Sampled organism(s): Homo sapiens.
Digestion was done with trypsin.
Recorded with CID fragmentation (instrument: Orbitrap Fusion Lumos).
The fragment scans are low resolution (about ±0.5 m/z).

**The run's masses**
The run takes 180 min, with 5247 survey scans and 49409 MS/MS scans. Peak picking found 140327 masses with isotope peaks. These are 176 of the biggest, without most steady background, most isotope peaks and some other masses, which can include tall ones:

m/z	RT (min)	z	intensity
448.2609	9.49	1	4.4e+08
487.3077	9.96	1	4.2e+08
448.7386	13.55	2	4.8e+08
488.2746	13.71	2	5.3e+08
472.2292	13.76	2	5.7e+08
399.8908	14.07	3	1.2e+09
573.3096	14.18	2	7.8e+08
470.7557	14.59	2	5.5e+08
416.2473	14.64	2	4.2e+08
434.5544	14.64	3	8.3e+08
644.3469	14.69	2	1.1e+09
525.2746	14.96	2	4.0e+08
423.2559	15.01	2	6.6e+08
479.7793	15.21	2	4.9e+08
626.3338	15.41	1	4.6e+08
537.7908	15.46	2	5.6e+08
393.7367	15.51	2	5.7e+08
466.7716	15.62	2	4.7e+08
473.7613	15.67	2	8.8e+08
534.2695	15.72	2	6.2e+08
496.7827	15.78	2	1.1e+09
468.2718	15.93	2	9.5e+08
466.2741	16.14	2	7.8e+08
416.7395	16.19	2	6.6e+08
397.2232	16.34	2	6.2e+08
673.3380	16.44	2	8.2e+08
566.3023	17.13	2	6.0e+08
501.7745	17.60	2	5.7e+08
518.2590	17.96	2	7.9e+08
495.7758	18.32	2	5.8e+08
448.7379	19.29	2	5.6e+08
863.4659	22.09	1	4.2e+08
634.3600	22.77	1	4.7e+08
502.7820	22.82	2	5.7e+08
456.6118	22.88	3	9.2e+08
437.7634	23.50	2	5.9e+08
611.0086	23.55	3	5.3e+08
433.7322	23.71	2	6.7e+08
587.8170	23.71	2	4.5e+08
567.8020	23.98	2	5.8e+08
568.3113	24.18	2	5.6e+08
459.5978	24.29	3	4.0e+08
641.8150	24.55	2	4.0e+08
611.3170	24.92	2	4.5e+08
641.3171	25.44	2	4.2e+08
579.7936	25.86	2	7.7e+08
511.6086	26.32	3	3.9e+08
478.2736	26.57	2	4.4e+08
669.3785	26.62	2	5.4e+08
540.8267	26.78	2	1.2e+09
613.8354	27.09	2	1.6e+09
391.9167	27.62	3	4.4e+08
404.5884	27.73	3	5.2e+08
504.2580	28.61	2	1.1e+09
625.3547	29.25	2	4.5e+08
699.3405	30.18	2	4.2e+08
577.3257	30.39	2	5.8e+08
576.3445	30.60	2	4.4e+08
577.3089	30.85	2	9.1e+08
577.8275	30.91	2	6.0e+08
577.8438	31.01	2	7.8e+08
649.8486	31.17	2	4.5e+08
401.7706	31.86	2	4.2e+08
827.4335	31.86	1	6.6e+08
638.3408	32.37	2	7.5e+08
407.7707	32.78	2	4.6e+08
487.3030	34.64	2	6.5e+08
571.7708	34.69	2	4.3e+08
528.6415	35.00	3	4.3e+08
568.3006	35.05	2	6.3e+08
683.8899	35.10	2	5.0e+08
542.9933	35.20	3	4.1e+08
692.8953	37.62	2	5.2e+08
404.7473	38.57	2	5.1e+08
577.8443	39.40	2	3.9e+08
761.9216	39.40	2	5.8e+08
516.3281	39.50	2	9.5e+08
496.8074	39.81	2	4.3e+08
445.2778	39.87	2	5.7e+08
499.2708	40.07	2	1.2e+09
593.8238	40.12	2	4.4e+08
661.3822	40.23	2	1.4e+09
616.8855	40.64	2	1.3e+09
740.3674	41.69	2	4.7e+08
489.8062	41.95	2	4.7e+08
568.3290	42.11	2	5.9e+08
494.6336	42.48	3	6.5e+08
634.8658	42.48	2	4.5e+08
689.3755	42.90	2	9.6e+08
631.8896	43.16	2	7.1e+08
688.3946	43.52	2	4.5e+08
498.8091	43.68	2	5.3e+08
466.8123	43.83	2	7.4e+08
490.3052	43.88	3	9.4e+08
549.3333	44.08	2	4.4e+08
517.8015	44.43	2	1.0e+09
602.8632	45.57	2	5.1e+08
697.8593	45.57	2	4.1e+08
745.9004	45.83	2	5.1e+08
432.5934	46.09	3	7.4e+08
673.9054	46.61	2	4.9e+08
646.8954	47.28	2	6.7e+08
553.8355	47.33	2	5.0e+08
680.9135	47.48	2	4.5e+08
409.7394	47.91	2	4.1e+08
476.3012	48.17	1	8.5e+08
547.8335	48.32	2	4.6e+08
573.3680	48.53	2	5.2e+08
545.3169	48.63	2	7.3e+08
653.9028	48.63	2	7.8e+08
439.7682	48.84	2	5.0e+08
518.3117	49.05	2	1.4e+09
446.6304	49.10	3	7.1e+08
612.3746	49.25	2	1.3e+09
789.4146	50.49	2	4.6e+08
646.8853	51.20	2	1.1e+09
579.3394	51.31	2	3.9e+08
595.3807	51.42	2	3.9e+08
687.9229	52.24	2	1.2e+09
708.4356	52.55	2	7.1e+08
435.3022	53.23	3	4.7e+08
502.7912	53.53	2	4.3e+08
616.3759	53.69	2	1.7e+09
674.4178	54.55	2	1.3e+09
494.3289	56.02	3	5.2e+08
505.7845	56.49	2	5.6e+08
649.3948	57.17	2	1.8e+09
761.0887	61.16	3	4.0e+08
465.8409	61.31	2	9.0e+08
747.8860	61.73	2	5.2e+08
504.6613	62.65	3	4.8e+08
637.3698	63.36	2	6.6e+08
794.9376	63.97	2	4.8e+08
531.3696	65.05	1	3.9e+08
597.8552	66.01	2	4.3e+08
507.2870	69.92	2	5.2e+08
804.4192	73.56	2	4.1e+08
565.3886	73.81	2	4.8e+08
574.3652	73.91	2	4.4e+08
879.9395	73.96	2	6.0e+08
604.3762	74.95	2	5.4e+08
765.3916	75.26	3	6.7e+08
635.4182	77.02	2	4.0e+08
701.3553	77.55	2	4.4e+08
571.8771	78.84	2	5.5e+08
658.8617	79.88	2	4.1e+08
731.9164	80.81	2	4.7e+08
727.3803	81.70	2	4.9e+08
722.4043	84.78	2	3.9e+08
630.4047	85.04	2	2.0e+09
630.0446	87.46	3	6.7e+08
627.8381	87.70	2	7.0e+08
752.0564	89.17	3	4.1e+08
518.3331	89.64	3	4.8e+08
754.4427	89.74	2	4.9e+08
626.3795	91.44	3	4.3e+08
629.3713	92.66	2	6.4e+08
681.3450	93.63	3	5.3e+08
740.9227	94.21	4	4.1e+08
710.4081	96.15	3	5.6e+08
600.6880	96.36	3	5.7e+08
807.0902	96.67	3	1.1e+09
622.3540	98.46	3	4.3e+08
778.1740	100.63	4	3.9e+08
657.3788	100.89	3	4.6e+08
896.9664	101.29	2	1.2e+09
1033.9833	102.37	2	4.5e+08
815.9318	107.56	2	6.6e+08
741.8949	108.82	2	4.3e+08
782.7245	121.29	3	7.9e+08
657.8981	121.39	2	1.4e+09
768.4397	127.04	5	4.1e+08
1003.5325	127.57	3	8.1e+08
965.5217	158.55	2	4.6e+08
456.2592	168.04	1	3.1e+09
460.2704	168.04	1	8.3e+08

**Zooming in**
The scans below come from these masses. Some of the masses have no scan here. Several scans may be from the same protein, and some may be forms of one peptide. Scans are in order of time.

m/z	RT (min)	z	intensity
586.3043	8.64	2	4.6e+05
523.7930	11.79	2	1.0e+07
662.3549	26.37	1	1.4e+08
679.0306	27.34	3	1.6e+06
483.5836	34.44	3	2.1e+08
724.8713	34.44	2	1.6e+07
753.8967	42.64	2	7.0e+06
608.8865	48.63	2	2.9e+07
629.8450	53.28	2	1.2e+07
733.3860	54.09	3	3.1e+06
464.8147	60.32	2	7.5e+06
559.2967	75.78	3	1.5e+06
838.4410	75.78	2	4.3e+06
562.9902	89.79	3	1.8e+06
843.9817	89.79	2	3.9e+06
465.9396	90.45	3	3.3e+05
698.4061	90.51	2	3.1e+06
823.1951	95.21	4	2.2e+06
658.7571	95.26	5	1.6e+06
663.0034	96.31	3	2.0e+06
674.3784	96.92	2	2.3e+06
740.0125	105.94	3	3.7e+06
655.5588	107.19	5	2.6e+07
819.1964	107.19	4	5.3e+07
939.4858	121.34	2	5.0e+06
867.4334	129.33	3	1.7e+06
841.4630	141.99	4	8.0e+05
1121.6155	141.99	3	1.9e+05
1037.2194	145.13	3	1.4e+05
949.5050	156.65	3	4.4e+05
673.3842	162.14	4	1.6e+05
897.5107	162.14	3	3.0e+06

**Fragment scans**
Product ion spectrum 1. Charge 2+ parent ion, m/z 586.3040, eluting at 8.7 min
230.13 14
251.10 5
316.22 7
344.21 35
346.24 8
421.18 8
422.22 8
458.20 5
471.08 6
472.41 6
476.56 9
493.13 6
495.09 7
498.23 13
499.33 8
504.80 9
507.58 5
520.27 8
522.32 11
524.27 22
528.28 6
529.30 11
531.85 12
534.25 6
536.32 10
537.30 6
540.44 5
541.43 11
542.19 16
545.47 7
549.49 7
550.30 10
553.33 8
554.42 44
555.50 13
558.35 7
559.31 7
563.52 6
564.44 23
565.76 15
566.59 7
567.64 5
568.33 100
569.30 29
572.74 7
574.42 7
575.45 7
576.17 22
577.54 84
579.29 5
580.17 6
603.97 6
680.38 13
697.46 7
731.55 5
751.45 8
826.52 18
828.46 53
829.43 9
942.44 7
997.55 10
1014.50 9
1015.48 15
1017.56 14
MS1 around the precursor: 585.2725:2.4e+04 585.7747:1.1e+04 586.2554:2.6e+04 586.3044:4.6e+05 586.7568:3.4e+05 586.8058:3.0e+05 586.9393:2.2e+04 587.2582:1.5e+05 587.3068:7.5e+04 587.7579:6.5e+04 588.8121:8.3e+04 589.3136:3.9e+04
Fragment annotation:
| m/z | ion |
|---|---|
| 577.54 | precursor-H2O++ |
| 828.46 | y8 |
| 344.21 | b1 |
| 826.52 | b6 |
| 498.23 | b3 |
| 680.38 | b5-NH3 |
| 997.55 | b8 |
| 829.43 | y8 isotope |
| 346.24 | y3 |
| 697.46 | b5 |
| 316.22 | a1 |
| 458.20 | y4-NH3 |
Putative IDs:
  (tmt)-NPGAQENGR: 99%
Protein: Trafficking kinesin-binding protein 2 (TRAK2, O60296)

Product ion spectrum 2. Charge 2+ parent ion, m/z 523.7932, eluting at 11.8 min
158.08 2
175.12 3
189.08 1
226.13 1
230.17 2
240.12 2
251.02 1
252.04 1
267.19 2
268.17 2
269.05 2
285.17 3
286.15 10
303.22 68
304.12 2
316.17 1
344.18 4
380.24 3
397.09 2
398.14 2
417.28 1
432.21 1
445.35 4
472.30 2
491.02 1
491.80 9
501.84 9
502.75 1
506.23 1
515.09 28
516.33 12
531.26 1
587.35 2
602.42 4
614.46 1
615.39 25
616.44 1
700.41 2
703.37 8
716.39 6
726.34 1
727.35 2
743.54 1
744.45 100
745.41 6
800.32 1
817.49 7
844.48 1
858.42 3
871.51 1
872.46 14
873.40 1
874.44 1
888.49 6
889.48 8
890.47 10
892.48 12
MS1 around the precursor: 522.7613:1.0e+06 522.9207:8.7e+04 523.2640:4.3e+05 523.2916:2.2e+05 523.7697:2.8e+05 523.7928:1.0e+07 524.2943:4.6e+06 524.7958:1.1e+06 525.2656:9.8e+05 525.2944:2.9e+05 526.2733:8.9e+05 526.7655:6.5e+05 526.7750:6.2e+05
Fragment annotation:
| m/z | ion |
|---|---|
| 744.45 | b5 |
| 303.22 | y2 |
| 515.09 | precursor-H2O++ |
| 615.39 | b4 |
| 872.46 | b6 |
| 516.33 | b3 |
| 286.15 | y2-NH3 |
| 703.37 | y6 |
| 716.39 | a5 |
| 745.41 | b5 isotope |
| 344.18 | b1 |
| 445.35 | b2 |
| 602.42 | y5 |
| 175.12 | y1 |
| 285.17 | y2-H2O |
| 616.44 | b4 isotope |
| 873.40 | b6 isotope |
Putative IDs:
  (tmt)-NTAVEQR: 99%
Protein: Supervillin (SVIL, O95425)

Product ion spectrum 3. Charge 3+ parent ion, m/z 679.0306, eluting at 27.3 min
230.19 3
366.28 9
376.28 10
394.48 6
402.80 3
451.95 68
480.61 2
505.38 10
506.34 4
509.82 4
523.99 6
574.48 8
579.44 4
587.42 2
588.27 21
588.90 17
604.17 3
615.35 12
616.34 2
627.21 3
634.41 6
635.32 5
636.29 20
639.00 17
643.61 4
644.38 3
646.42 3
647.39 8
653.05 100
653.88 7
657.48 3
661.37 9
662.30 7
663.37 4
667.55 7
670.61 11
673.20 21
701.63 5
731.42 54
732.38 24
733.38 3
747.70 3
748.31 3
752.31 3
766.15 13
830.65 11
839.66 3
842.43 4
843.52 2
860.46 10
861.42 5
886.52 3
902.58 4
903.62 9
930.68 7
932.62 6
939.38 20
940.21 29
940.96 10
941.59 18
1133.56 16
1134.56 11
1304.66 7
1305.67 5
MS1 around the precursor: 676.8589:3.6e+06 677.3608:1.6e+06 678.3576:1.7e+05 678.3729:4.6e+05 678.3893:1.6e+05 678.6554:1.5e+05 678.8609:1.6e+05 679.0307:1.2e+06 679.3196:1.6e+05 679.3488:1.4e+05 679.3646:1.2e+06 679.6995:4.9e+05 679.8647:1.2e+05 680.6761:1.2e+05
Fragment annotation:
| m/z | ion |
|---|---|
| 653.05 | b8++ |
| 451.95 | b4++ |
| 731.42 | y4 |
| 732.38 | y4 isotope |
| 673.20 | precursor-H2O+++ |
| 588.27 | b7++ |
| 941.59 | b5-H2O |
| 1133.56 | y8 |
| 766.15 | b10++ |
| 1134.56 | y8 isotope |
| 830.65 | b11++ |
| 505.38 | y2 |
| 860.46 | y5 |
| 376.28 | y1 |
| 366.28 | y4++ |
| 1304.66 | b8 |
| 523.99 | b6++ |
| 634.41 | y3 |
| 1305.67 | b8 isotope |
| 861.42 | y5 isotope |
| 842.43 | y5-H2O |
| 902.58 | b4 |
| 579.44 | b7-H2O++ |
| 506.34 | y2 isotope |
| 587.42 | b1 |
Putative IDs:
  (tmt)-K(tmt)AEN(deam)GSEEPEEK(tmt): 98%
Protein: Pre-mRNA-processing factor 39 (PRPF39, Q86UA1)

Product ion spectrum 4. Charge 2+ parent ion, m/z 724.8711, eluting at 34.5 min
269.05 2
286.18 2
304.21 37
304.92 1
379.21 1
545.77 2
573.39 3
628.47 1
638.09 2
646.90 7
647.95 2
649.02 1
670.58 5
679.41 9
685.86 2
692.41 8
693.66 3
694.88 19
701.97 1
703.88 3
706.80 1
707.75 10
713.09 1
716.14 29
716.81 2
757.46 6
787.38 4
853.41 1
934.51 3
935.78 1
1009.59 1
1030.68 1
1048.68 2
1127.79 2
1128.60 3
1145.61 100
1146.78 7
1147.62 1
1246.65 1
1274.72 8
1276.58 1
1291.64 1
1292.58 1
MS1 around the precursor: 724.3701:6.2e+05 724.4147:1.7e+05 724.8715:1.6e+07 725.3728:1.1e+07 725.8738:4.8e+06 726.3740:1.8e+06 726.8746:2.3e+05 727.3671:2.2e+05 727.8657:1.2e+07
Fragment annotation:
| m/z | ion |
|---|---|
| 1145.61 | b7 |
| 304.21 | y2 |
| 716.14 | precursor-H2O++ |
| 692.41 | y5 |
| 1274.72 | b8 |
| 1146.78 | b7 isotope |
| 757.46 | b4 |
| 1128.60 | b7-NH3 |
| 934.51 | y7 |
| 573.39 | b7++ |
| 545.77 | y8++ |
Putative IDs:
  (tmt)-ERLELC(cam)DER: 99%
Protein: Cytochrome b-c1 complex subunit 6, mitochondrial (UQCRH, P07919)

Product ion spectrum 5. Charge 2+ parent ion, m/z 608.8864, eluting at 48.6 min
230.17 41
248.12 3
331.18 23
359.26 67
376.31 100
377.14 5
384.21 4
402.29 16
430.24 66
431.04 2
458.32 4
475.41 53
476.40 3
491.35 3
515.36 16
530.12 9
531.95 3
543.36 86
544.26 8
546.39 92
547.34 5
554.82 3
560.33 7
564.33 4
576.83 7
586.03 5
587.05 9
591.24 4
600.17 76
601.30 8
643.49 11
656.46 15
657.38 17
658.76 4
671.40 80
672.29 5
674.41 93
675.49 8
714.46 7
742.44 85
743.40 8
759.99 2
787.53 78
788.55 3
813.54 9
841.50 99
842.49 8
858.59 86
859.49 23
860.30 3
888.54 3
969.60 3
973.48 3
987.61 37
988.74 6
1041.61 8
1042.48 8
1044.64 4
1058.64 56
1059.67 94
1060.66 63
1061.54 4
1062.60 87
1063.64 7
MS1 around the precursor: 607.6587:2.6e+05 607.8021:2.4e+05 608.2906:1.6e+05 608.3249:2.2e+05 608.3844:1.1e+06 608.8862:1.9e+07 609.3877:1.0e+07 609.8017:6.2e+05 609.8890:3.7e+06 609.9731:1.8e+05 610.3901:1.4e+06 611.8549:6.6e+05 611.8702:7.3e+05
Fragment annotation:
| m/z | ion |
|---|---|
| 376.31 | y1 |
| 841.50 | b6 |
| 674.41 | y4 |
| 546.39 | y3 |
| 543.36 | b3 |
| 858.59 | y6 |
| 742.44 | b5 |
| 671.40 | b4 |
| 787.53 | y5 |
| 600.17 | precursor-H2O++ |
| 359.26 | b1 |
| 430.24 | b2 |
| 475.41 | y2 |
| 331.18 | a1 |
| 859.49 | y6 isotope |
| 657.38 | y4-NH3 |
| 515.36 | a3 |
| 402.29 | a2 |
| 656.46 | y4-H2O |
| 643.49 | a4 |
| 813.54 | a6 |
| 675.49 | y4 isotope |
| 842.49 | b6 isotope |
| 544.26 | b3 isotope |
| 743.40 | b5 isotope |
| 714.46 | a5 |
| 672.29 | b4 isotope |
| 547.34 | y3 isotope |
| 377.14 | y1 isotope |
| 458.32 | y2-NH3 |
| 788.55 | y5 isotope |
| 476.40 | y2 isotope |
| 431.04 | b2 isotope |
Putative IDs:
  (tmt)-EALQAVK(tmt): 50%
  (tmt)-EAIQAVK(tmt): 50%
Protein: Vacuolar protein sorting-associated protein 35 (VPS35, Q96QK1) (or a close relative)

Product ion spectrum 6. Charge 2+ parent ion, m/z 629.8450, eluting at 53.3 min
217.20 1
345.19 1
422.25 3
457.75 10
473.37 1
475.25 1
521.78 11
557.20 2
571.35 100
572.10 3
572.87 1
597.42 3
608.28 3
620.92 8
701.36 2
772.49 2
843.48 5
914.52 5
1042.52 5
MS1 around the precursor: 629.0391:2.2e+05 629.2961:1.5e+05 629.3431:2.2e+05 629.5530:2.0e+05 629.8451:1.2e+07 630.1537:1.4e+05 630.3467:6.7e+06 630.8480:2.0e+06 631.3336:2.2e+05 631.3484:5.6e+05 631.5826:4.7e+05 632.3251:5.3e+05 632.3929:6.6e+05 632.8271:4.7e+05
Fragment annotation:
| m/z | ion |
|---|---|
| 620.92 | precursor-H2O++ |
| 843.48 | b7 |
| 1042.52 | b9 |
| 914.52 | b8 |
| 701.36 | b5 |
| 772.49 | b6 |
| 475.25 | b3 |
| 217.20 | y2 |
| 345.19 | y3 |
Putative IDs:
  (tmt)-GSTPEAAAQVV: 99%
Protein: Elongation factor 1-gamma (EEF1G, P26641)

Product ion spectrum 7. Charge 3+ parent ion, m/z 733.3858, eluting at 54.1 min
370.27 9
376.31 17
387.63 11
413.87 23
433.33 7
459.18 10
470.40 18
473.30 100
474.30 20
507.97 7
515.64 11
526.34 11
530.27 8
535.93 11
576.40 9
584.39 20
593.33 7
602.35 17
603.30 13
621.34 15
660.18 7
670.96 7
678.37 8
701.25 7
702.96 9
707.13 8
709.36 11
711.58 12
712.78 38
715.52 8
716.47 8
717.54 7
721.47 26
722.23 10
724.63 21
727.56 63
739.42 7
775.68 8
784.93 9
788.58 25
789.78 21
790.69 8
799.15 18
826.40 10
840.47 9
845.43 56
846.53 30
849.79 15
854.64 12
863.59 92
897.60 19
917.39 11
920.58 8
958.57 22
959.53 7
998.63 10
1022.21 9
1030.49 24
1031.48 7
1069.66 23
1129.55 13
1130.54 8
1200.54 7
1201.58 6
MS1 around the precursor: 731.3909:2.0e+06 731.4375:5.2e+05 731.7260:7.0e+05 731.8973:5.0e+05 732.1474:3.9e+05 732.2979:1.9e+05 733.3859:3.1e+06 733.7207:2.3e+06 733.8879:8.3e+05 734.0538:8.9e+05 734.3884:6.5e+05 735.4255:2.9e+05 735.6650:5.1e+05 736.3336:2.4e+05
Fragment annotation:
| m/z | ion |
|---|---|
| 473.30 | y2 |
| 863.59 | b14++ |
| 727.56 | precursor-H2O+++ |
| 1030.49 | b7 |
| 1069.66 | y8 |
| 474.30 | y2 isotope |
| 584.39 | y3-H2O |
| 897.60 | y6 |
| 799.15 | b13++ |
| 376.31 | y1 |
| 602.35 | y3 |
| 1129.55 | b8 |
| 854.64 | b14-H2O++ |
| 917.39 | b6 |
| 998.63 | y7 |
| 840.47 | y5 |
| 1130.54 | b8 isotope |
| 1200.54 | b9 |
| 670.96 | b11-H2O++ |
| 739.42 | y4 |
| 1031.48 | b7 isotope |
| 1201.58 | b9 isotope |
Putative IDs:
  (tmt)-GPMNQC(cam)LVATGTHEPK(tmt): 99%
Protein: Urokinase plasminogen activator surface receptor (PLAUR, Q03405)

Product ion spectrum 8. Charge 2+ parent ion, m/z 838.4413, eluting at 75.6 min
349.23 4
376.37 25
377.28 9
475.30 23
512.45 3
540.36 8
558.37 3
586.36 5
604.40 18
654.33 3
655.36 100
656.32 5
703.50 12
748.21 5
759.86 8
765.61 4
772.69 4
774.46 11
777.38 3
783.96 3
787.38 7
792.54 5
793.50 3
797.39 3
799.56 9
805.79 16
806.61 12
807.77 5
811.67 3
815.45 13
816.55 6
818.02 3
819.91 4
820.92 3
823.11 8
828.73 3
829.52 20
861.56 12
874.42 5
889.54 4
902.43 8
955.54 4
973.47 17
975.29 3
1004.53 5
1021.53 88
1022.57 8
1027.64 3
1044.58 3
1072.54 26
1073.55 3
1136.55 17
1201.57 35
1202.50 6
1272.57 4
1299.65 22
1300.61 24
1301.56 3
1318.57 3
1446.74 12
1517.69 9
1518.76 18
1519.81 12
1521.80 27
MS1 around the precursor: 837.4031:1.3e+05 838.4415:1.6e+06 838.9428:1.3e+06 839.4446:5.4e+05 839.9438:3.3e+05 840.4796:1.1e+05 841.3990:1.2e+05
Fragment annotation:
| m/z | ion |
|---|---|
| 655.36 | b3 |
| 1021.53 | y7 |
| 1201.57 | b8 |
| 1072.54 | b7 |
| 376.37 | y1 |
| 1300.61 | b9 |
| 475.30 | y2 |
| 1299.65 | y9 |
| 829.52 | precursor-H2O++ |
| 604.40 | y3 |
| 1136.55 | y8 |
| 973.47 | b6 |
| 815.45 | b4 |
| 861.56 | y6 |
| 703.50 | y4 |
| 774.46 | y5 |
| 377.28 | b1 |
| 540.36 | b2 |
| 1022.57 | y7 isotope |
| 902.43 | b5 |
| 787.38 | a4 |
| 816.55 | b4 isotope |
| 1202.50 | b8 isotope |
| 656.32 | b3 isotope |
| 874.42 | a5 |
| 1004.53 | y7-NH3 |
| 586.36 | y3-H2O |
| 1272.57 | a9 |
| 349.23 | a1 |
| 955.54 | b6-H2O |
| 1073.55 | b7 isotope |
| 797.39 | b4-H2O |
| 1301.56 | b9 isotope |
| 512.45 | a2 |
| 1044.58 | a7 |
Putative IDs:
  (tmt)-FYDC(cam)SAVEVK(tmt): 99%
Protein: Partitioning defective 6 homolog gamma (PARD6G, Q9BYG4)

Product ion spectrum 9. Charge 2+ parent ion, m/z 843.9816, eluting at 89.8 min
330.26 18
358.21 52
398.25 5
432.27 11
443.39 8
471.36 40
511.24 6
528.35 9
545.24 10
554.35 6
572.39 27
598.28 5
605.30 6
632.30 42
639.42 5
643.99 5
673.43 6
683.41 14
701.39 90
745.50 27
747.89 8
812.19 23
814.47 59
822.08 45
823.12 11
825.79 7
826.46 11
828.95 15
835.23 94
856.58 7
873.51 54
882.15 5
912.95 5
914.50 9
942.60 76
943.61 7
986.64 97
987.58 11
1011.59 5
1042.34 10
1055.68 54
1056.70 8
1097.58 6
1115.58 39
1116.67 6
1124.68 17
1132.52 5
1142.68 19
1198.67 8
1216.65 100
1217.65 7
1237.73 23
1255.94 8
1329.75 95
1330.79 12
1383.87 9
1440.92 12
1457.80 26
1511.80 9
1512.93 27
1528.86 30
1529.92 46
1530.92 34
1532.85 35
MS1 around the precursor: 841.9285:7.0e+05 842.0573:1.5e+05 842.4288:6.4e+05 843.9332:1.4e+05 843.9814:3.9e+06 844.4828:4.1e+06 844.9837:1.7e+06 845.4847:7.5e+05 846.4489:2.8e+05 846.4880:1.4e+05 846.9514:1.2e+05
Fragment annotation:
| m/z | ion |
|---|---|
| 1216.65 | y10 |
| 986.64 | y8 |
| 1329.75 | y11 |
| 835.23 | precursor-H2O++ |
| 701.39 | b4 |
| 942.60 | b6 |
| 814.47 | b5 |
| 1055.68 | b7 |
| 873.51 | y7 |
| 358.21 | b1 |
| 632.30 | y5 |
| 471.36 | b2 |
| 1115.58 | y9 |
| 1512.93 | b11 |
| 572.39 | b3 |
| 745.50 | y6 |
| 1237.73 | b9-H2O |
| 1142.68 | b8 |
| 330.26 | a1 |
| 1124.68 | b8-H2O |
| 683.41 | b4-H2O |
| 1330.79 | y11 isotope |
| 987.58 | y8 isotope |
| 432.27 | y3 |
| 545.24 | y4 |
| 1383.87 | b10 |
| 528.35 | y4-NH3 |
| 1056.70 | b7 isotope |
| 1198.67 | y10-H2O |
| 1255.94 | b9 |
| 443.39 | a2 |
| 856.58 | y7-NH3 |
| 1217.65 | y10 isotope |
| 943.61 | b6 isotope |
| 1097.58 | y9-H2O |
| 1116.67 | y9 isotope |
| 673.43 | a4 |
| 554.35 | b3-H2O |
Putative IDs:
  (tmt)-QLTELQLSLQER: 99%
Protein: Citron Rho-interacting kinase (CIT, O14578)

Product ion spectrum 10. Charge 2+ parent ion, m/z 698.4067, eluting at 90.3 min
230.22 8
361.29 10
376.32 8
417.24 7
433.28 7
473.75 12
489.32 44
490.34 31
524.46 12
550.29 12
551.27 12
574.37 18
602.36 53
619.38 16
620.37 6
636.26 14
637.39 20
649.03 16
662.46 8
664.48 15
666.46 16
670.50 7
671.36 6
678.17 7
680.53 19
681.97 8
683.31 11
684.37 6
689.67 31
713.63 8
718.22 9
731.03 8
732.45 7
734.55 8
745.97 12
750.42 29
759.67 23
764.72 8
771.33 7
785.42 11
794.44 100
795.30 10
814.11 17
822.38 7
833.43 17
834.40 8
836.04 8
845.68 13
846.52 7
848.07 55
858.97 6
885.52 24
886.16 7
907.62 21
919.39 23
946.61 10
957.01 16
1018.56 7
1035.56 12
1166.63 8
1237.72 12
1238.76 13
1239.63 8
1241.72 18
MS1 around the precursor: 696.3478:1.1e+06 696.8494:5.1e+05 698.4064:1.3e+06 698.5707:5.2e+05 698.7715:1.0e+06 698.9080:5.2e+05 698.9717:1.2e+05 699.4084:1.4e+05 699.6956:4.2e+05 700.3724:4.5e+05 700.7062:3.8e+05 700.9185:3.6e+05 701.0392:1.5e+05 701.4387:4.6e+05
Fragment annotation:
| m/z | ion |
|---|---|
| 794.44 | y5 |
| 602.36 | b3 |
| 489.32 | b2 |
| 689.67 | precursor-H2O++ |
| 907.62 | y6 |
| 574.37 | a3 |
| 1035.56 | y7 |
| 550.29 | y3 |
| 795.30 | y5 isotope |
| 361.29 | b1 |
| 376.32 | y1 |
| 1018.56 | y7-NH3 |
Putative IDs:
  (tmt)-MQLPFSSK(tmt): 98%
Protein: Actin-related protein 5 (ACTR5, Q9H9F9)

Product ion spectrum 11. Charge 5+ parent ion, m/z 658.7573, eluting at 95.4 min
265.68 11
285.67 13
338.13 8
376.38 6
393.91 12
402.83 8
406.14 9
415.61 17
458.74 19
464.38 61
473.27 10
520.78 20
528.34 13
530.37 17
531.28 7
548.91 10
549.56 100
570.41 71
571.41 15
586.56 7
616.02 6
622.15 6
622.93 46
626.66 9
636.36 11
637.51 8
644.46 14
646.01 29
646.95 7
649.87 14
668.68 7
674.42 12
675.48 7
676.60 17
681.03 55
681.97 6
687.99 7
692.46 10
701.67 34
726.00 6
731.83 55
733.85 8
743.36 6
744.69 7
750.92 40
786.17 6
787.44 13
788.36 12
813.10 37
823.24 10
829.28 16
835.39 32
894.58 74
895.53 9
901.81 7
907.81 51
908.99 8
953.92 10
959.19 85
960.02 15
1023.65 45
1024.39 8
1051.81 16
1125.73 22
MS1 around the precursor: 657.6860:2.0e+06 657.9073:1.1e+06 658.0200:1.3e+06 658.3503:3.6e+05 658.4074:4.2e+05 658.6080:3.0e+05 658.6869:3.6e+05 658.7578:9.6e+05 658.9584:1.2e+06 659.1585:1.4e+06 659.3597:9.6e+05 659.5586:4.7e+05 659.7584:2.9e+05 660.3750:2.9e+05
Fragment annotation:
| m/z | ion |
|---|---|
| 549.56 | y6++ |
| 959.19 | b14++ |
| 894.58 | b13++ |
| 570.41 | y3 |
| 464.38 | y4++ |
| 731.83 | b11++ or y14+++ |
| 907.81 | b19+++ |
| 622.93 | y7++ |
| 1023.65 | b15++ |
| 813.10 | b12++ |
| 835.39 | y17+++ |
| 1125.73 | b17++ |
| 571.41 | y3 isotope |
| 285.67 | y3++ |
| 787.44 | b5 |
| 674.42 | b4 |
| 473.27 | y2 |
| 376.38 | y1 |
Putative IDs:
  (tmt)-ESVELPLTHPEYYEEM(ox)GIK(tmt)PPK(tmt): 99%
Protein: 26S proteasome regulatory subunit 4 (PSMC1, P62191)

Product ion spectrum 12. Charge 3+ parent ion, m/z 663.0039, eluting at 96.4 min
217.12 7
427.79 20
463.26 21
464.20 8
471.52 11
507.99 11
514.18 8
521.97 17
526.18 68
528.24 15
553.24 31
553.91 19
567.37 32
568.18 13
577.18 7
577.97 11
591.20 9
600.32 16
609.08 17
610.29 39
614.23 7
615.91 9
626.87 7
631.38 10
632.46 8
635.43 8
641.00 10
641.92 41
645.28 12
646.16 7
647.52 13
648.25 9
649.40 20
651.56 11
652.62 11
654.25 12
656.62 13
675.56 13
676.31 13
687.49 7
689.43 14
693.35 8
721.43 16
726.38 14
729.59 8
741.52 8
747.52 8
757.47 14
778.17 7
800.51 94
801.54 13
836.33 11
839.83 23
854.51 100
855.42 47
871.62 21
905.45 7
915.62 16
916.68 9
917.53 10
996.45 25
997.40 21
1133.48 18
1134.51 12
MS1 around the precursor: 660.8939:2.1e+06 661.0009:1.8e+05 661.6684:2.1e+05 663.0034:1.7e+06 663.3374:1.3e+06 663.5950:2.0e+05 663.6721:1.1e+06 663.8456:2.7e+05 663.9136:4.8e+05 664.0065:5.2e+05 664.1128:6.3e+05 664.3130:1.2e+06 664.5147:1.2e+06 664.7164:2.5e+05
Fragment annotation:
| m/z | ion |
|---|---|
| 854.51 | y5 |
| 855.42 | y5 isotope |
| 610.29 | y3 |
| 567.37 | b7++ |
| 996.45 | b6 |
| 463.26 | y2 |
| 427.79 | y5++ |
| 1133.48 | b7 |
| 757.47 | y4 |
| 689.43 | b9++ |
| 676.31 | b4 |
| 1134.51 | b7 isotope |
| 836.33 | b5 |
| 615.91 | b8++ |
| 464.20 | y2 isotope |
| 741.52 | y10++ |
Putative IDs:
  (tmt)-FEGLC(cam)C(cam)HPFFSK(tmt): 99%
Protein: Citron Rho-interacting kinase (CIT, O14578)

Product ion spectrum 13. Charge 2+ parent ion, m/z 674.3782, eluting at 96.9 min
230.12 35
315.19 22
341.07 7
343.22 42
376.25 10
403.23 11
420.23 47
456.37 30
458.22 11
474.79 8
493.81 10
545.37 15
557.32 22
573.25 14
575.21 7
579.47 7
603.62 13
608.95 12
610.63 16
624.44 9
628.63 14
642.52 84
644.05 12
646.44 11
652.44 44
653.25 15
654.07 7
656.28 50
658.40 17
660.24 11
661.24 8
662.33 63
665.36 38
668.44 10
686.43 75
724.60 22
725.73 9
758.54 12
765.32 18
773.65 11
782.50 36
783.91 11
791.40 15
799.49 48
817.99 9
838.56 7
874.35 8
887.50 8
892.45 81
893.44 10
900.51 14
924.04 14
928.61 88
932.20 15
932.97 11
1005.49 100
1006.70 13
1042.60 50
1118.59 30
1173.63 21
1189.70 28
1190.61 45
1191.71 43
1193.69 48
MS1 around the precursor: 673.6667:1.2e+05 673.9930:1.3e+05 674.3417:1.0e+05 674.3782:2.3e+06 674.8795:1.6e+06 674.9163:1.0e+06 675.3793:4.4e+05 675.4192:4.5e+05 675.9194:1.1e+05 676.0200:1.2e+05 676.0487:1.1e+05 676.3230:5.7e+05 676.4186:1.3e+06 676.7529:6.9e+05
Fragment annotation:
| m/z | ion |
|---|---|
| 1005.49 | y8 |
| 928.61 | b6 |
| 892.45 | y7 |
| 686.43 | b4 |
| 662.33 | y5 |
| 1042.60 | b7 |
| 799.49 | b5 |
| 420.23 | y3 |
| 343.22 | b1 |
| 665.36 | precursor-H2O++ |
| 456.37 | b2 |
| 315.19 | a1 |
| 557.32 | b3 |
| 1173.63 | b8 |
| 658.40 | a4 |
| 791.40 | y6 |
| 900.51 | a6 |
| 403.23 | y3-NH3 |
| 893.44 | y7 isotope |
| 668.44 | b4-H2O |
| 874.35 | y7-H2O |
Putative IDs:
  (tmt)-LITEIENMR: 99%
Protein: Pre-mRNA-processing factor 39 (PRPF39, Q86UA1)

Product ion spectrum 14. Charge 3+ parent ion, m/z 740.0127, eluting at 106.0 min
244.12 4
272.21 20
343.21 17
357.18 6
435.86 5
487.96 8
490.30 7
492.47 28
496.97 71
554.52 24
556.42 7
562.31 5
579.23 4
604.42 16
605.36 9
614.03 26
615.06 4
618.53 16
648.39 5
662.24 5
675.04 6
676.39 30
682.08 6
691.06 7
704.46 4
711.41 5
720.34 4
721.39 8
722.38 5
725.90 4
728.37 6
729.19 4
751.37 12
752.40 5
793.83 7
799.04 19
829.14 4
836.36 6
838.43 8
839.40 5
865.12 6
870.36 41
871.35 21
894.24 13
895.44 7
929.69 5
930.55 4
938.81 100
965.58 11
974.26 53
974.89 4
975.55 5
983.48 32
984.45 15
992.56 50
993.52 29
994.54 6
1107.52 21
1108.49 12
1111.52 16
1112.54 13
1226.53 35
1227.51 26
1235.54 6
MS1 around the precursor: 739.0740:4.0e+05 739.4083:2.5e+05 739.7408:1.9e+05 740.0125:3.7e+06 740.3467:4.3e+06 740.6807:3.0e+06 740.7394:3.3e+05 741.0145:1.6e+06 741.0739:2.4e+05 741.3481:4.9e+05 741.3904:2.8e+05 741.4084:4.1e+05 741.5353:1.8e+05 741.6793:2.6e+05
Fragment annotation:
| m/z | ion |
|---|---|
| 938.81 | b14++ |
| 496.97 | y9++ |
| 974.26 | b15++ |
| 992.56 | y9 |
| 870.36 | b5 |
| 1226.53 | b8 |
| 983.48 | b6 |
| 993.52 | y9 isotope |
| 492.47 | b6++ |
| 614.03 | b8++ |
| 1227.51 | b8 isotope |
| 554.52 | y10++ |
| 1107.52 | y10 |
| 871.35 | b5 isotope |
| 272.21 | y2 |
| 799.04 | b12-H2O++ |
| 343.21 | y3 |
| 1111.52 | b7 |
| 618.53 | y11++ |
| 604.42 | y5 |
| 984.45 | b6 isotope |
| 1112.54 | b7 isotope |
| 1108.49 | y10 isotope |
| 751.37 | y6 |
| 721.39 | b4-H2O |
| 838.43 | y7 |
| 691.06 | b10++ |
| 490.30 | y4 |
| 1235.54 | y11 |
| 865.12 | b13++ |
| 675.04 | y12++ |
| 752.40 | y6 isotope |
| 662.24 | b9++ |
| 839.40 | y7 isotope |
| 579.23 | b3 |
Putative IDs:
  (tmt)-AYDC(cam)MLQDPGSFNFAPR: 99%
Protein: Supervillin (SVIL, O95425)

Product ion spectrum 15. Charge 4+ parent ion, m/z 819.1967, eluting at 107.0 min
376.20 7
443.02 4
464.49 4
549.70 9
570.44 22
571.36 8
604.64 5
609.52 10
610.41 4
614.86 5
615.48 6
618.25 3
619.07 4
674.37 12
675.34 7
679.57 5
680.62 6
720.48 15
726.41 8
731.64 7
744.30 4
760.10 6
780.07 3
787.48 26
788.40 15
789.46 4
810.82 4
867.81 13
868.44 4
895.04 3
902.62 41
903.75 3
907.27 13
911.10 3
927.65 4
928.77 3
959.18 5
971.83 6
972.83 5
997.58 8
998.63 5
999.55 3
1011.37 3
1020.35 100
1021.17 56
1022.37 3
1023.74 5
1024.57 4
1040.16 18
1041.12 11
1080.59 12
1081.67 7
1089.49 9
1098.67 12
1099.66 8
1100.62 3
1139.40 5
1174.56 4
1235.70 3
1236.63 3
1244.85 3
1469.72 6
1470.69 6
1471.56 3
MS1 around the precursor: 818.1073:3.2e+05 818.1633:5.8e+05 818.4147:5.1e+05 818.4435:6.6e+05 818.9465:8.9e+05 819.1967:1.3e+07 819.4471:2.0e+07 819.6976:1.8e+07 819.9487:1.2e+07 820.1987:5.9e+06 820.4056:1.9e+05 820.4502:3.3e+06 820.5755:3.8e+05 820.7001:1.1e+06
Relative to scan 11, the neutral mass is about 15.99 Da lighter. Shared peaks include that scan's b4, b5, b14++, y3, y4++ and y6++. Shifted by that mass, divided by the ion's charge: scan 11's b19+++ to 902.62.
Fragment annotation:
| m/z | ion |
|---|---|
| 1020.35 | y13++ |
| 902.62 | b19+++ |
| 787.48 | b5 |
| 570.44 | y3 |
| 788.40 | b5 isotope |
| 907.27 | y11++ |
| 867.81 | y18+++ |
| 1098.67 | b8 |
| 674.37 | b4 |
| 609.52 | b9-H2O++ |
| 1089.49 | b16++ |
| 549.70 | y6++ |
| 1099.66 | b8 isotope |
| 997.58 | b7 |
| 571.36 | y3 isotope |
| 731.64 | b11++ |
| 959.18 | b14++ |
| 998.63 | b7 isotope |
| 679.57 | y8++ |
| 464.49 | y4++ |
| 927.65 | y4 |
| 1235.70 | b9 |
| 928.77 | y4 isotope |
Putative IDs:
  (tmt)-ESVELPLTHPEYYEEMGIK(tmt)PPK(tmt): 99%
Protein: 26S proteasome regulatory subunit 4 (PSMC1, P62191)

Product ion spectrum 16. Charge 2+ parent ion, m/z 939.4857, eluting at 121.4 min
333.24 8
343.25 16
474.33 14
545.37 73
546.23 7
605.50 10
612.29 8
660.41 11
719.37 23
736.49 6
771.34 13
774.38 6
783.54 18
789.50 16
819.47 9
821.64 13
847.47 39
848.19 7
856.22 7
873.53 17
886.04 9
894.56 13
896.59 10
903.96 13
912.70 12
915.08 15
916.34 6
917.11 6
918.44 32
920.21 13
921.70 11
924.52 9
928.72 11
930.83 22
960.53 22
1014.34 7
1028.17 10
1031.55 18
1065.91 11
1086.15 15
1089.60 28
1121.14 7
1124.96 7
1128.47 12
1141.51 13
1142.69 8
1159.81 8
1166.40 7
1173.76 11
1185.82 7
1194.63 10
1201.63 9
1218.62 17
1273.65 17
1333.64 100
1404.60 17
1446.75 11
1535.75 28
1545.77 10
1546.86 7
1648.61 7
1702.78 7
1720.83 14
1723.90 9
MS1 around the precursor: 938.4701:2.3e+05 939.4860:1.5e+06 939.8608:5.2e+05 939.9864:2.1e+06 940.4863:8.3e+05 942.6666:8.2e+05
Fragment annotation:
| m/z | ion |
|---|---|
| 1333.64 | b9 |
| 545.37 | y5 |
| 847.47 | b5 |
| 918.44 | y8 |
| 1535.75 | y13 |
| 1089.60 | b7 |
| 719.37 | b4 |
| 960.53 | b6 |
| 930.83 | precursor-H2O++ |
| 1031.55 | y9 |
| 1273.65 | y11 |
| 1404.60 | y12 |
| 1218.62 | b8 |
| 343.25 | b1 |
| 789.50 | y7 |
| 474.33 | b2 |
| 771.34 | y7-H2O |
| 1141.51 | y10-H2O |
| 1446.75 | b10 |
| 660.41 | y6 |
| 1545.77 | b11 |
| 1201.63 | b8-NH3 |
| 819.47 | a5 |
| 333.24 | y3 |
| 1142.69 | y10-H2O isotope |
| 546.23 | y5 isotope |
| 1546.86 | b11 isotope |
Putative IDs:
  (tmt)-LMMNQLEEDLVSAR: 99%
Protein: Citron Rho-interacting kinase (CIT, O14578)

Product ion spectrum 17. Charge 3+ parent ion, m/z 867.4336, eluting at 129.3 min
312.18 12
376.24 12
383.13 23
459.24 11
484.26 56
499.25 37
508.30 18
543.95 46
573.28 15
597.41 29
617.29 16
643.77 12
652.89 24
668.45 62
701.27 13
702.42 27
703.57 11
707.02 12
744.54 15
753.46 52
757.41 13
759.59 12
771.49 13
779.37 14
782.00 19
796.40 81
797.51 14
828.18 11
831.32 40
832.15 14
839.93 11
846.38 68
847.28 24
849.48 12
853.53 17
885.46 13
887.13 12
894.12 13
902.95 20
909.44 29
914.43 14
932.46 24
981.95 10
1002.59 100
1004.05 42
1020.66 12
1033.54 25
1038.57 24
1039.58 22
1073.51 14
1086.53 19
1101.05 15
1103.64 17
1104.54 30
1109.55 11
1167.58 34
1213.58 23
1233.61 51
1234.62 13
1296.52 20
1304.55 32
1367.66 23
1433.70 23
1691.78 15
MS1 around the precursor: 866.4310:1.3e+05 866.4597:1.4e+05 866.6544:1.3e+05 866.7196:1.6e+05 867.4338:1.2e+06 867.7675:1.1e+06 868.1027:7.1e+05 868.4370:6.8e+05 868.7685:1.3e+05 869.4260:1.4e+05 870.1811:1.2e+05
Fragment annotation:
| m/z | ion |
|---|---|
| 1002.59 | b16++ |
| 796.40 | y7 |
| 846.38 | b13++ |
| 668.45 | y6 |
| 484.26 | y4 |
| 1233.61 | b9 |
| 831.32 | b5 |
| 1167.58 | y10 |
| 1304.55 | b10 |
| 1104.54 | b8 |
| 909.44 | y8 |
| 597.41 | y5 |
| 702.42 | b4 |
| 1033.54 | b7 |
| 932.46 | b6 |
| 652.89 | b10++ |
| 1038.57 | y9 |
| 1367.66 | y12 |
| 1433.70 | b11 |
| 1213.58 | b20++ |
| 383.13 | y3 |
| 1296.52 | y11 |
| 902.95 | b14++ |
| 1086.53 | b8-H2O |
| 782.00 | b12++ |
| 1691.78 | b13 |
| 573.28 | b3 |
| 797.51 | y7 isotope |
| 914.43 | b6-H2O |
| 832.15 | b5 isotope |
| 779.37 | y7-NH3 |
| 1234.62 | b9 isotope |
| 757.41 | y20+++ |
| 885.46 | y16++ |
| 894.12 | b14-H2O++ |
| 312.18 | y2 |
| 643.77 | b10-H2O++ |
| 1109.55 | b18++ |
| 703.57 | b4 isotope |
Putative IDs:
  (tmt)-TELEETTAEAEEEIQALTAHR: 99%
Protein: Citron Rho-interacting kinase (CIT, O14578)

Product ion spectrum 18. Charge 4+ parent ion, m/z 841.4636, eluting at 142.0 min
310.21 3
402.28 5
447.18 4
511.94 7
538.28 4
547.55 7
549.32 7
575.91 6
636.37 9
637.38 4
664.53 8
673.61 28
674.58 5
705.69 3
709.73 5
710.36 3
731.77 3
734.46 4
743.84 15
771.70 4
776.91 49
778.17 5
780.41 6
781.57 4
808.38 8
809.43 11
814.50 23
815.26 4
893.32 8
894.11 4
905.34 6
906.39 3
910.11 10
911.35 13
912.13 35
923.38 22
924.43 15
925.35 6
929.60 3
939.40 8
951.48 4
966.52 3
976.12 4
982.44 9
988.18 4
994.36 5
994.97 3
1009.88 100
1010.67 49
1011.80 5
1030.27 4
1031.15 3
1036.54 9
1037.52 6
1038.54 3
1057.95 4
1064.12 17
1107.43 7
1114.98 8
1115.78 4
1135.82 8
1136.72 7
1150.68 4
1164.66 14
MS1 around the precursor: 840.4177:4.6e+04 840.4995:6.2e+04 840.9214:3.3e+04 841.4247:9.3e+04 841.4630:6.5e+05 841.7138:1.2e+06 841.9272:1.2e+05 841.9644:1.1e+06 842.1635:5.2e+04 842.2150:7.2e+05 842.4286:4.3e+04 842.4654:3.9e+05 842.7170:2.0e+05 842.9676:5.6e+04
Fragment annotation:
| m/z | ion |
|---|---|
| 1009.88 | b19++ |
| 673.61 | y12++ |
| 923.38 | y8 |
| 924.43 | y8 isotope |
| 1164.66 | b22++ |
| 911.35 | b17++ |
| 1036.54 | y9 |
| 636.37 | y5 |
| 1114.98 | b21++ |
| 808.38 | y7 |
| 1135.82 | y22++ |
| 549.32 | y4 |
| 780.41 | b6 |
| 1037.52 | y9 isotope |
| 402.28 | y3 |
| 637.38 | y5 isotope |
| 1150.68 | b10 |
Putative IDs:
  (tmt)-AAPDPVLEAGPVAHGPLPVPLVLDN(deam)GSFQVR: 90%
Protein: Actin-related protein 5 (ACTR5, Q9H9F9)

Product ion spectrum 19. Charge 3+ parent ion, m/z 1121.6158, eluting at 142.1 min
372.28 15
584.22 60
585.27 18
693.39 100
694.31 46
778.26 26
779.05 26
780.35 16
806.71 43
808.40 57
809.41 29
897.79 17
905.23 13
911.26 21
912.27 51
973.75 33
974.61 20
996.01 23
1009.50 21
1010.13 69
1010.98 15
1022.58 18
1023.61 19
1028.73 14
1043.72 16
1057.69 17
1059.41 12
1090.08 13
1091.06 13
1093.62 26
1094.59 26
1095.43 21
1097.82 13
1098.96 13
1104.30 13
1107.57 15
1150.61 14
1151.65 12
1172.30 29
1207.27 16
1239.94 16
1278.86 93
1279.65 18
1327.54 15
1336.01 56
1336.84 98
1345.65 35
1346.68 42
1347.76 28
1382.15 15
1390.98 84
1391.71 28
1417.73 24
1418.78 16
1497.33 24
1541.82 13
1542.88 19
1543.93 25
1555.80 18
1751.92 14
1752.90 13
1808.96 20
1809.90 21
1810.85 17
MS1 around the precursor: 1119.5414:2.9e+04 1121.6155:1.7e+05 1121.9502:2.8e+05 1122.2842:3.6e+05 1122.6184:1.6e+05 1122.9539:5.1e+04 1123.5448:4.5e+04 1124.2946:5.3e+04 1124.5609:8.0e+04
Same neutral mass as scan 18, in a different charge state and at about the same time. Recurring here: that scan's b6, b10 and y7.
Fragment annotation:
| m/z | ion |
|---|---|
| 693.39 | y6 |
| 584.22 | b4 |
| 808.40 | y7 |
| 1336.01 | b25++ |
| 694.31 | y6 isotope |
| 806.71 | b15++ |
| 1346.68 | b12 |
| 1345.65 | y12 |
| 973.75 | y18++ |
| 809.41 | y7 isotope |
| 1347.76 | b12 isotope |
| 778.26 | b14++ |
| 1093.62 | b9 |
| 1417.73 | b13 |
| 1009.50 | b19++ or y19++ |
| 1809.90 | y17 isotope |
| 1808.96 | y17 |
| 1022.58 | b8 |
| 585.27 | b4 isotope |
| 780.35 | b6 |
| 1418.78 | b13 isotope |
| 372.28 | b2 |
| 1107.57 | y21++ |
| 1150.61 | b10 |
| 1751.92 | y16 |
| 905.23 | y17++ |
| 1752.90 | y16 isotope |
| 1541.82 | y14 |
| 1151.65 | b10 isotope |
Putative IDs:
  (tmt)-AAPDPVLEAGPVAHGPLPVPLVLDN(deam)GSFQVR: 95%
Protein: Actin-related protein 5 (ACTR5, Q9H9F9)

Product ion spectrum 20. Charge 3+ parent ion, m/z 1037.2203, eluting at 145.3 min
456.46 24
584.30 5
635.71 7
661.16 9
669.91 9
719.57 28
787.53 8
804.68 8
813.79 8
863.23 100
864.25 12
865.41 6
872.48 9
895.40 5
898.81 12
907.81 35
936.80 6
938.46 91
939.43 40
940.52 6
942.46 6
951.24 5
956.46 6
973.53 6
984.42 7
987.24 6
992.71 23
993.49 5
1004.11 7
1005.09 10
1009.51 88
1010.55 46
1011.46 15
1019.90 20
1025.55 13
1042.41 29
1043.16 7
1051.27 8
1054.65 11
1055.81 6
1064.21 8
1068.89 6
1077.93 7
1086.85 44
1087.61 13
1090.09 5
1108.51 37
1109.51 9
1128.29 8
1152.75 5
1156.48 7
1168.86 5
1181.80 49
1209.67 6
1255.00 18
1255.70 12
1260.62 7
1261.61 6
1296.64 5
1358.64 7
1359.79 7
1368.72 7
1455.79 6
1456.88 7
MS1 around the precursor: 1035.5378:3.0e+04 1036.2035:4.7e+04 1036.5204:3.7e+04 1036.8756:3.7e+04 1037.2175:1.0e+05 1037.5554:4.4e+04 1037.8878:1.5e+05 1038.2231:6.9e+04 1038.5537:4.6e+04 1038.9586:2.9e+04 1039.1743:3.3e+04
Fragment annotation:
| m/z | ion |
|---|---|
| 863.23 | b15-H2O++ |
| 938.46 | y8 |
| 1009.51 | y9 |
| 1010.55 | y9 isotope |
| 1086.85 | b20++ |
| 939.43 | y8 isotope |
| 1108.51 | y10 |
| 907.81 | b16++ |
| 456.46 | b2 |
| 992.71 | b18-H2O++ |
| 898.81 | b16-H2O++ |
| 1054.65 | b8 |
| 1109.51 | y10 isotope |
| 872.48 | b15++ |
| 787.53 | b5 |
| 1051.27 | b19++ |
| 1055.81 | b8 isotope |
| 1209.67 | y11 |
| 1455.79 | b12 |
| 1296.64 | y12 |
| 951.24 | b17++ |
Putative IDs:
  (tmt)-LIPFSPAVNTSVSTVASTVAPM(ox)YAGDLR: 90%
Protein: Supervillin (SVIL, O95425)

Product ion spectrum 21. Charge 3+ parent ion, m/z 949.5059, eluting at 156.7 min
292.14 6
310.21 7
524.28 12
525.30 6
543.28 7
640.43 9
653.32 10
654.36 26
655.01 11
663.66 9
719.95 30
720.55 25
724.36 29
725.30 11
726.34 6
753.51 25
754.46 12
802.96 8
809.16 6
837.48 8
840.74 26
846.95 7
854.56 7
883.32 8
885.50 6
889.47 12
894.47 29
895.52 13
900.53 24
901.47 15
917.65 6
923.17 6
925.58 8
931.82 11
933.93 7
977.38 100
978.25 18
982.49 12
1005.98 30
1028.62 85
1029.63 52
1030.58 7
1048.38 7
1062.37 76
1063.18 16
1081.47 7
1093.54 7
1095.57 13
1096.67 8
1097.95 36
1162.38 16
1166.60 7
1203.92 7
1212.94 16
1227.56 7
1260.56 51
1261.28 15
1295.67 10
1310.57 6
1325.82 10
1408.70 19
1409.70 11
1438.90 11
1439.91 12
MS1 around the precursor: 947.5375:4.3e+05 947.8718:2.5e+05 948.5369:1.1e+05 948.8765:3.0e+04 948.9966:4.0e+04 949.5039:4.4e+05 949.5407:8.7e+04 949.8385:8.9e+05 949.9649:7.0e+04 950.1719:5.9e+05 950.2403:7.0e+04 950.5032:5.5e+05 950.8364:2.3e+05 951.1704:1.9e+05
Fragment annotation:
| m/z | ion |
|---|---|
| 977.38 | b16++ |
| 1028.62 | b7 |
| 1062.37 | b18++ |
| 1029.63 | b7 isotope |
| 1260.56 | b22-H2O++ |
| 1097.95 | b19++ |
| 719.95 | b11++ |
| 1005.98 | b17++ |
| 894.47 | y8 |
| 724.36 | y6 |
| 753.51 | b5 |
| 900.53 | b6 |
| 1408.70 | y13 |
| 1212.94 | b21++ |
| 1162.38 | b20++ |
| 901.47 | b6 isotope |
| 895.52 | y8 isotope |
| 524.28 | y4 |
| 754.46 | b5 isotope |
| 1409.70 | y13 isotope |
| 725.30 | y6 isotope |
| 1438.90 | b11 |
| 653.32 | y5 |
| 1325.82 | b10 |
| 640.43 | b4 |
| 837.48 | y7 |
| 310.21 | y2 |
| 1093.54 | y10 |
| 292.14 | y2-H2O |
Putative IDs:
  (tmt)-APEIIFQPSLIGEEQAGIAETLQY: 99%
Protein: Actin-related protein 5 (ACTR5, Q9H9F9)

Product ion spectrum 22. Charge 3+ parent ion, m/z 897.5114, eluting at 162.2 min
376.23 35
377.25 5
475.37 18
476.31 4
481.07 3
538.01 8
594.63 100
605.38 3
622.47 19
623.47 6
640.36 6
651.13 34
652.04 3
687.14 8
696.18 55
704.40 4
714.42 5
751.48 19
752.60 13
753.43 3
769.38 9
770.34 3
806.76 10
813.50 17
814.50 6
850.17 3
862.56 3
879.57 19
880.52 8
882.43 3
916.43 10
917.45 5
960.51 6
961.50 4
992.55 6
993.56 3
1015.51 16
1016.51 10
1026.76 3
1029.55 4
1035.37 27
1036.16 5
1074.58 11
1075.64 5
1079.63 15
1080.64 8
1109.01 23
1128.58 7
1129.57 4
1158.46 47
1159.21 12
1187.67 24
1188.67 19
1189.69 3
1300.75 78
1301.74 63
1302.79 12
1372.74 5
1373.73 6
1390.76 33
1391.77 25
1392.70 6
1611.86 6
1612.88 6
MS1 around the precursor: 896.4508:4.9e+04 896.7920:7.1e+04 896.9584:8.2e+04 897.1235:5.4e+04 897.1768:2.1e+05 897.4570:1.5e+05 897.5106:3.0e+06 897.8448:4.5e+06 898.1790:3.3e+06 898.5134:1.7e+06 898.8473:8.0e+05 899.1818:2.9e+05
Fragment annotation:
| m/z | ion |
|---|---|
| 594.63 | b8++ |
| 1300.75 | b9 |
| 1301.74 | b9 isotope |
| 696.18 | y10++ |
| 1158.46 | b18++ |
| 376.23 | y1 |
| 651.13 | b9++ |
| 1390.76 | y10 |
| 1035.37 | b16++ |
| 1391.77 | y10 isotope |
| 1187.67 | b8 |
| 1109.01 | b17++ |
| 622.47 | y3 |
| 879.57 | y5 |
| 751.48 | y4 |
| 1188.67 | b8 isotope |
| 475.37 | y2 |
| 813.50 | b5 |
| 1079.63 | y7 |
| 1074.58 | b7 |
| 806.76 | b12++ |
| 538.01 | b7++ |
| 880.52 | y5 isotope |
| 1080.64 | y7 isotope |
| 960.51 | b6 |
| 1611.86 | b12 |
| 1612.88 | b12 isotope |
| 623.47 | y3 isotope |
| 992.55 | y6 |
| 814.50 | b5 isotope |
| 1373.73 | y10-NH3 |
| 1075.64 | b7 isotope |
| 377.25 | y1 isotope |
| 1372.74 | y10-H2O |
| 714.42 | b4 |
| 476.31 | y2 isotope |
| 850.17 | b13++ |
| 993.56 | y6 isotope |
| 862.56 | y5-NH3 |
| 605.38 | y3-NH3 |
Putative IDs:
  (tmt)-QLQDVFNLLPDVSLQEFVK(tmt): 99%
Protein: 26S proteasome non-ATPase regulatory subunit 7 (PSMD7, P51665)

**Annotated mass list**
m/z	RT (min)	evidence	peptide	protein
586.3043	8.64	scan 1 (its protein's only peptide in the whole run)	(tmt)-NPGAQENGR	TRAK2 (rests on one peptide)
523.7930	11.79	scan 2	(tmt)-NTAVEQR	SVIL
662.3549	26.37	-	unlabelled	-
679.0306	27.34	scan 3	(tmt)-K(tmt)AEN(deam)GSEEPEEK(tmt)	PRPF39
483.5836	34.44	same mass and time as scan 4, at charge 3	(tmt)-ERLELC(cam)DER	UQCRH
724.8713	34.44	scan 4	(tmt)-ERLELC(cam)DER	UQCRH
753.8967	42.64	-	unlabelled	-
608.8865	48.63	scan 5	(tmt)-EALQAVK(tmt) (I or L uncertain)	VPS35 (or a close relative)
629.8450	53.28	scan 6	(tmt)-GSTPEAAAQVV	EEF1G
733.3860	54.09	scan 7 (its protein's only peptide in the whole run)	(tmt)-GPMNQC(cam)LVATGTHEPK(tmt)	PLAUR (rests on one peptide)
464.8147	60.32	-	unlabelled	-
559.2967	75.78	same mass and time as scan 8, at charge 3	(tmt)-FYDC(cam)SAVEVK(tmt)	PARD6G
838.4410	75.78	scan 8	(tmt)-FYDC(cam)SAVEVK(tmt)	PARD6G
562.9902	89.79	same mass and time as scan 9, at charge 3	(tmt)-QLTELQLSLQER	CIT
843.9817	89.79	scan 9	(tmt)-QLTELQLSLQER	CIT
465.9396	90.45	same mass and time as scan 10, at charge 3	(tmt)-MQLPFSSK(tmt)	ACTR5
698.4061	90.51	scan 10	(tmt)-MQLPFSSK(tmt)	ACTR5
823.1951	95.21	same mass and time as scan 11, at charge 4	(tmt)-ESVELPLTHPEYYEEM(ox)GIK(tmt)PPK(tmt)	PSMC1
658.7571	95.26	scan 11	(tmt)-ESVELPLTHPEYYEEM(ox)GIK(tmt)PPK(tmt)	PSMC1
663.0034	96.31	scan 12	(tmt)-FEGLC(cam)C(cam)HPFFSK(tmt)	CIT
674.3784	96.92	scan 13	(tmt)-LITEIENMR	PRPF39
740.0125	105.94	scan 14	(tmt)-AYDC(cam)MLQDPGSFNFAPR	SVIL
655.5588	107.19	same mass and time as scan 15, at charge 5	(tmt)-ESVELPLTHPEYYEEMGIK(tmt)PPK(tmt)	PSMC1
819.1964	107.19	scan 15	(tmt)-ESVELPLTHPEYYEEMGIK(tmt)PPK(tmt)	PSMC1
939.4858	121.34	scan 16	(tmt)-LMMNQLEEDLVSAR	CIT
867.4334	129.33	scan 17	(tmt)-TELEETTAEAEEEIQALTAHR	CIT
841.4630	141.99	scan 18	(tmt)-AAPDPVLEAGPVAHGPLPVPLVLDN(deam)GSFQVR	ACTR5
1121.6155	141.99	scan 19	(tmt)-AAPDPVLEAGPVAHGPLPVPLVLDN(deam)GSFQVR	ACTR5
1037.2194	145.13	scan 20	(tmt)-LIPFSPAVNTSVSTVASTVAPM(ox)YAGDLR	SVIL
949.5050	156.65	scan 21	(tmt)-APEIIFQPSLIGEEQAGIAETLQY	ACTR5
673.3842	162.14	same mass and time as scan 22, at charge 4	(tmt)-QLQDVFNLLPDVSLQEFVK(tmt)	PSMD7
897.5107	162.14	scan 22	(tmt)-QLQDVFNLLPDVSLQEFVK(tmt)	PSMD7

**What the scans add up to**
- Scans 2, 14 and 20: 3 peptides of Supervillin (SVIL, O95425). These scans cover residues 720-726, 868-895 and 1986-2002 of its 2214 residues.
- Scans 3 and 13: 2 peptides of Pre-mRNA-processing factor 39 (PRPF39, Q86UA1). These scans cover residues 302-310 and 607-618 of its 669 residues.
- Scans 9, 12, 16 and 17: 4 peptides of Citron Rho-interacting kinase (CIT, O14578). These scans cover residues 351-362, 566-579, 875-886 and 909-929 of its 2027 residues.
- Scans 10, 18, 19 and 21: 3 peptides of Actin-related protein 5 (ACTR5, Q9H9F9). These scans cover residues 13-43, 276-283 and 451-474 of its 607 residues.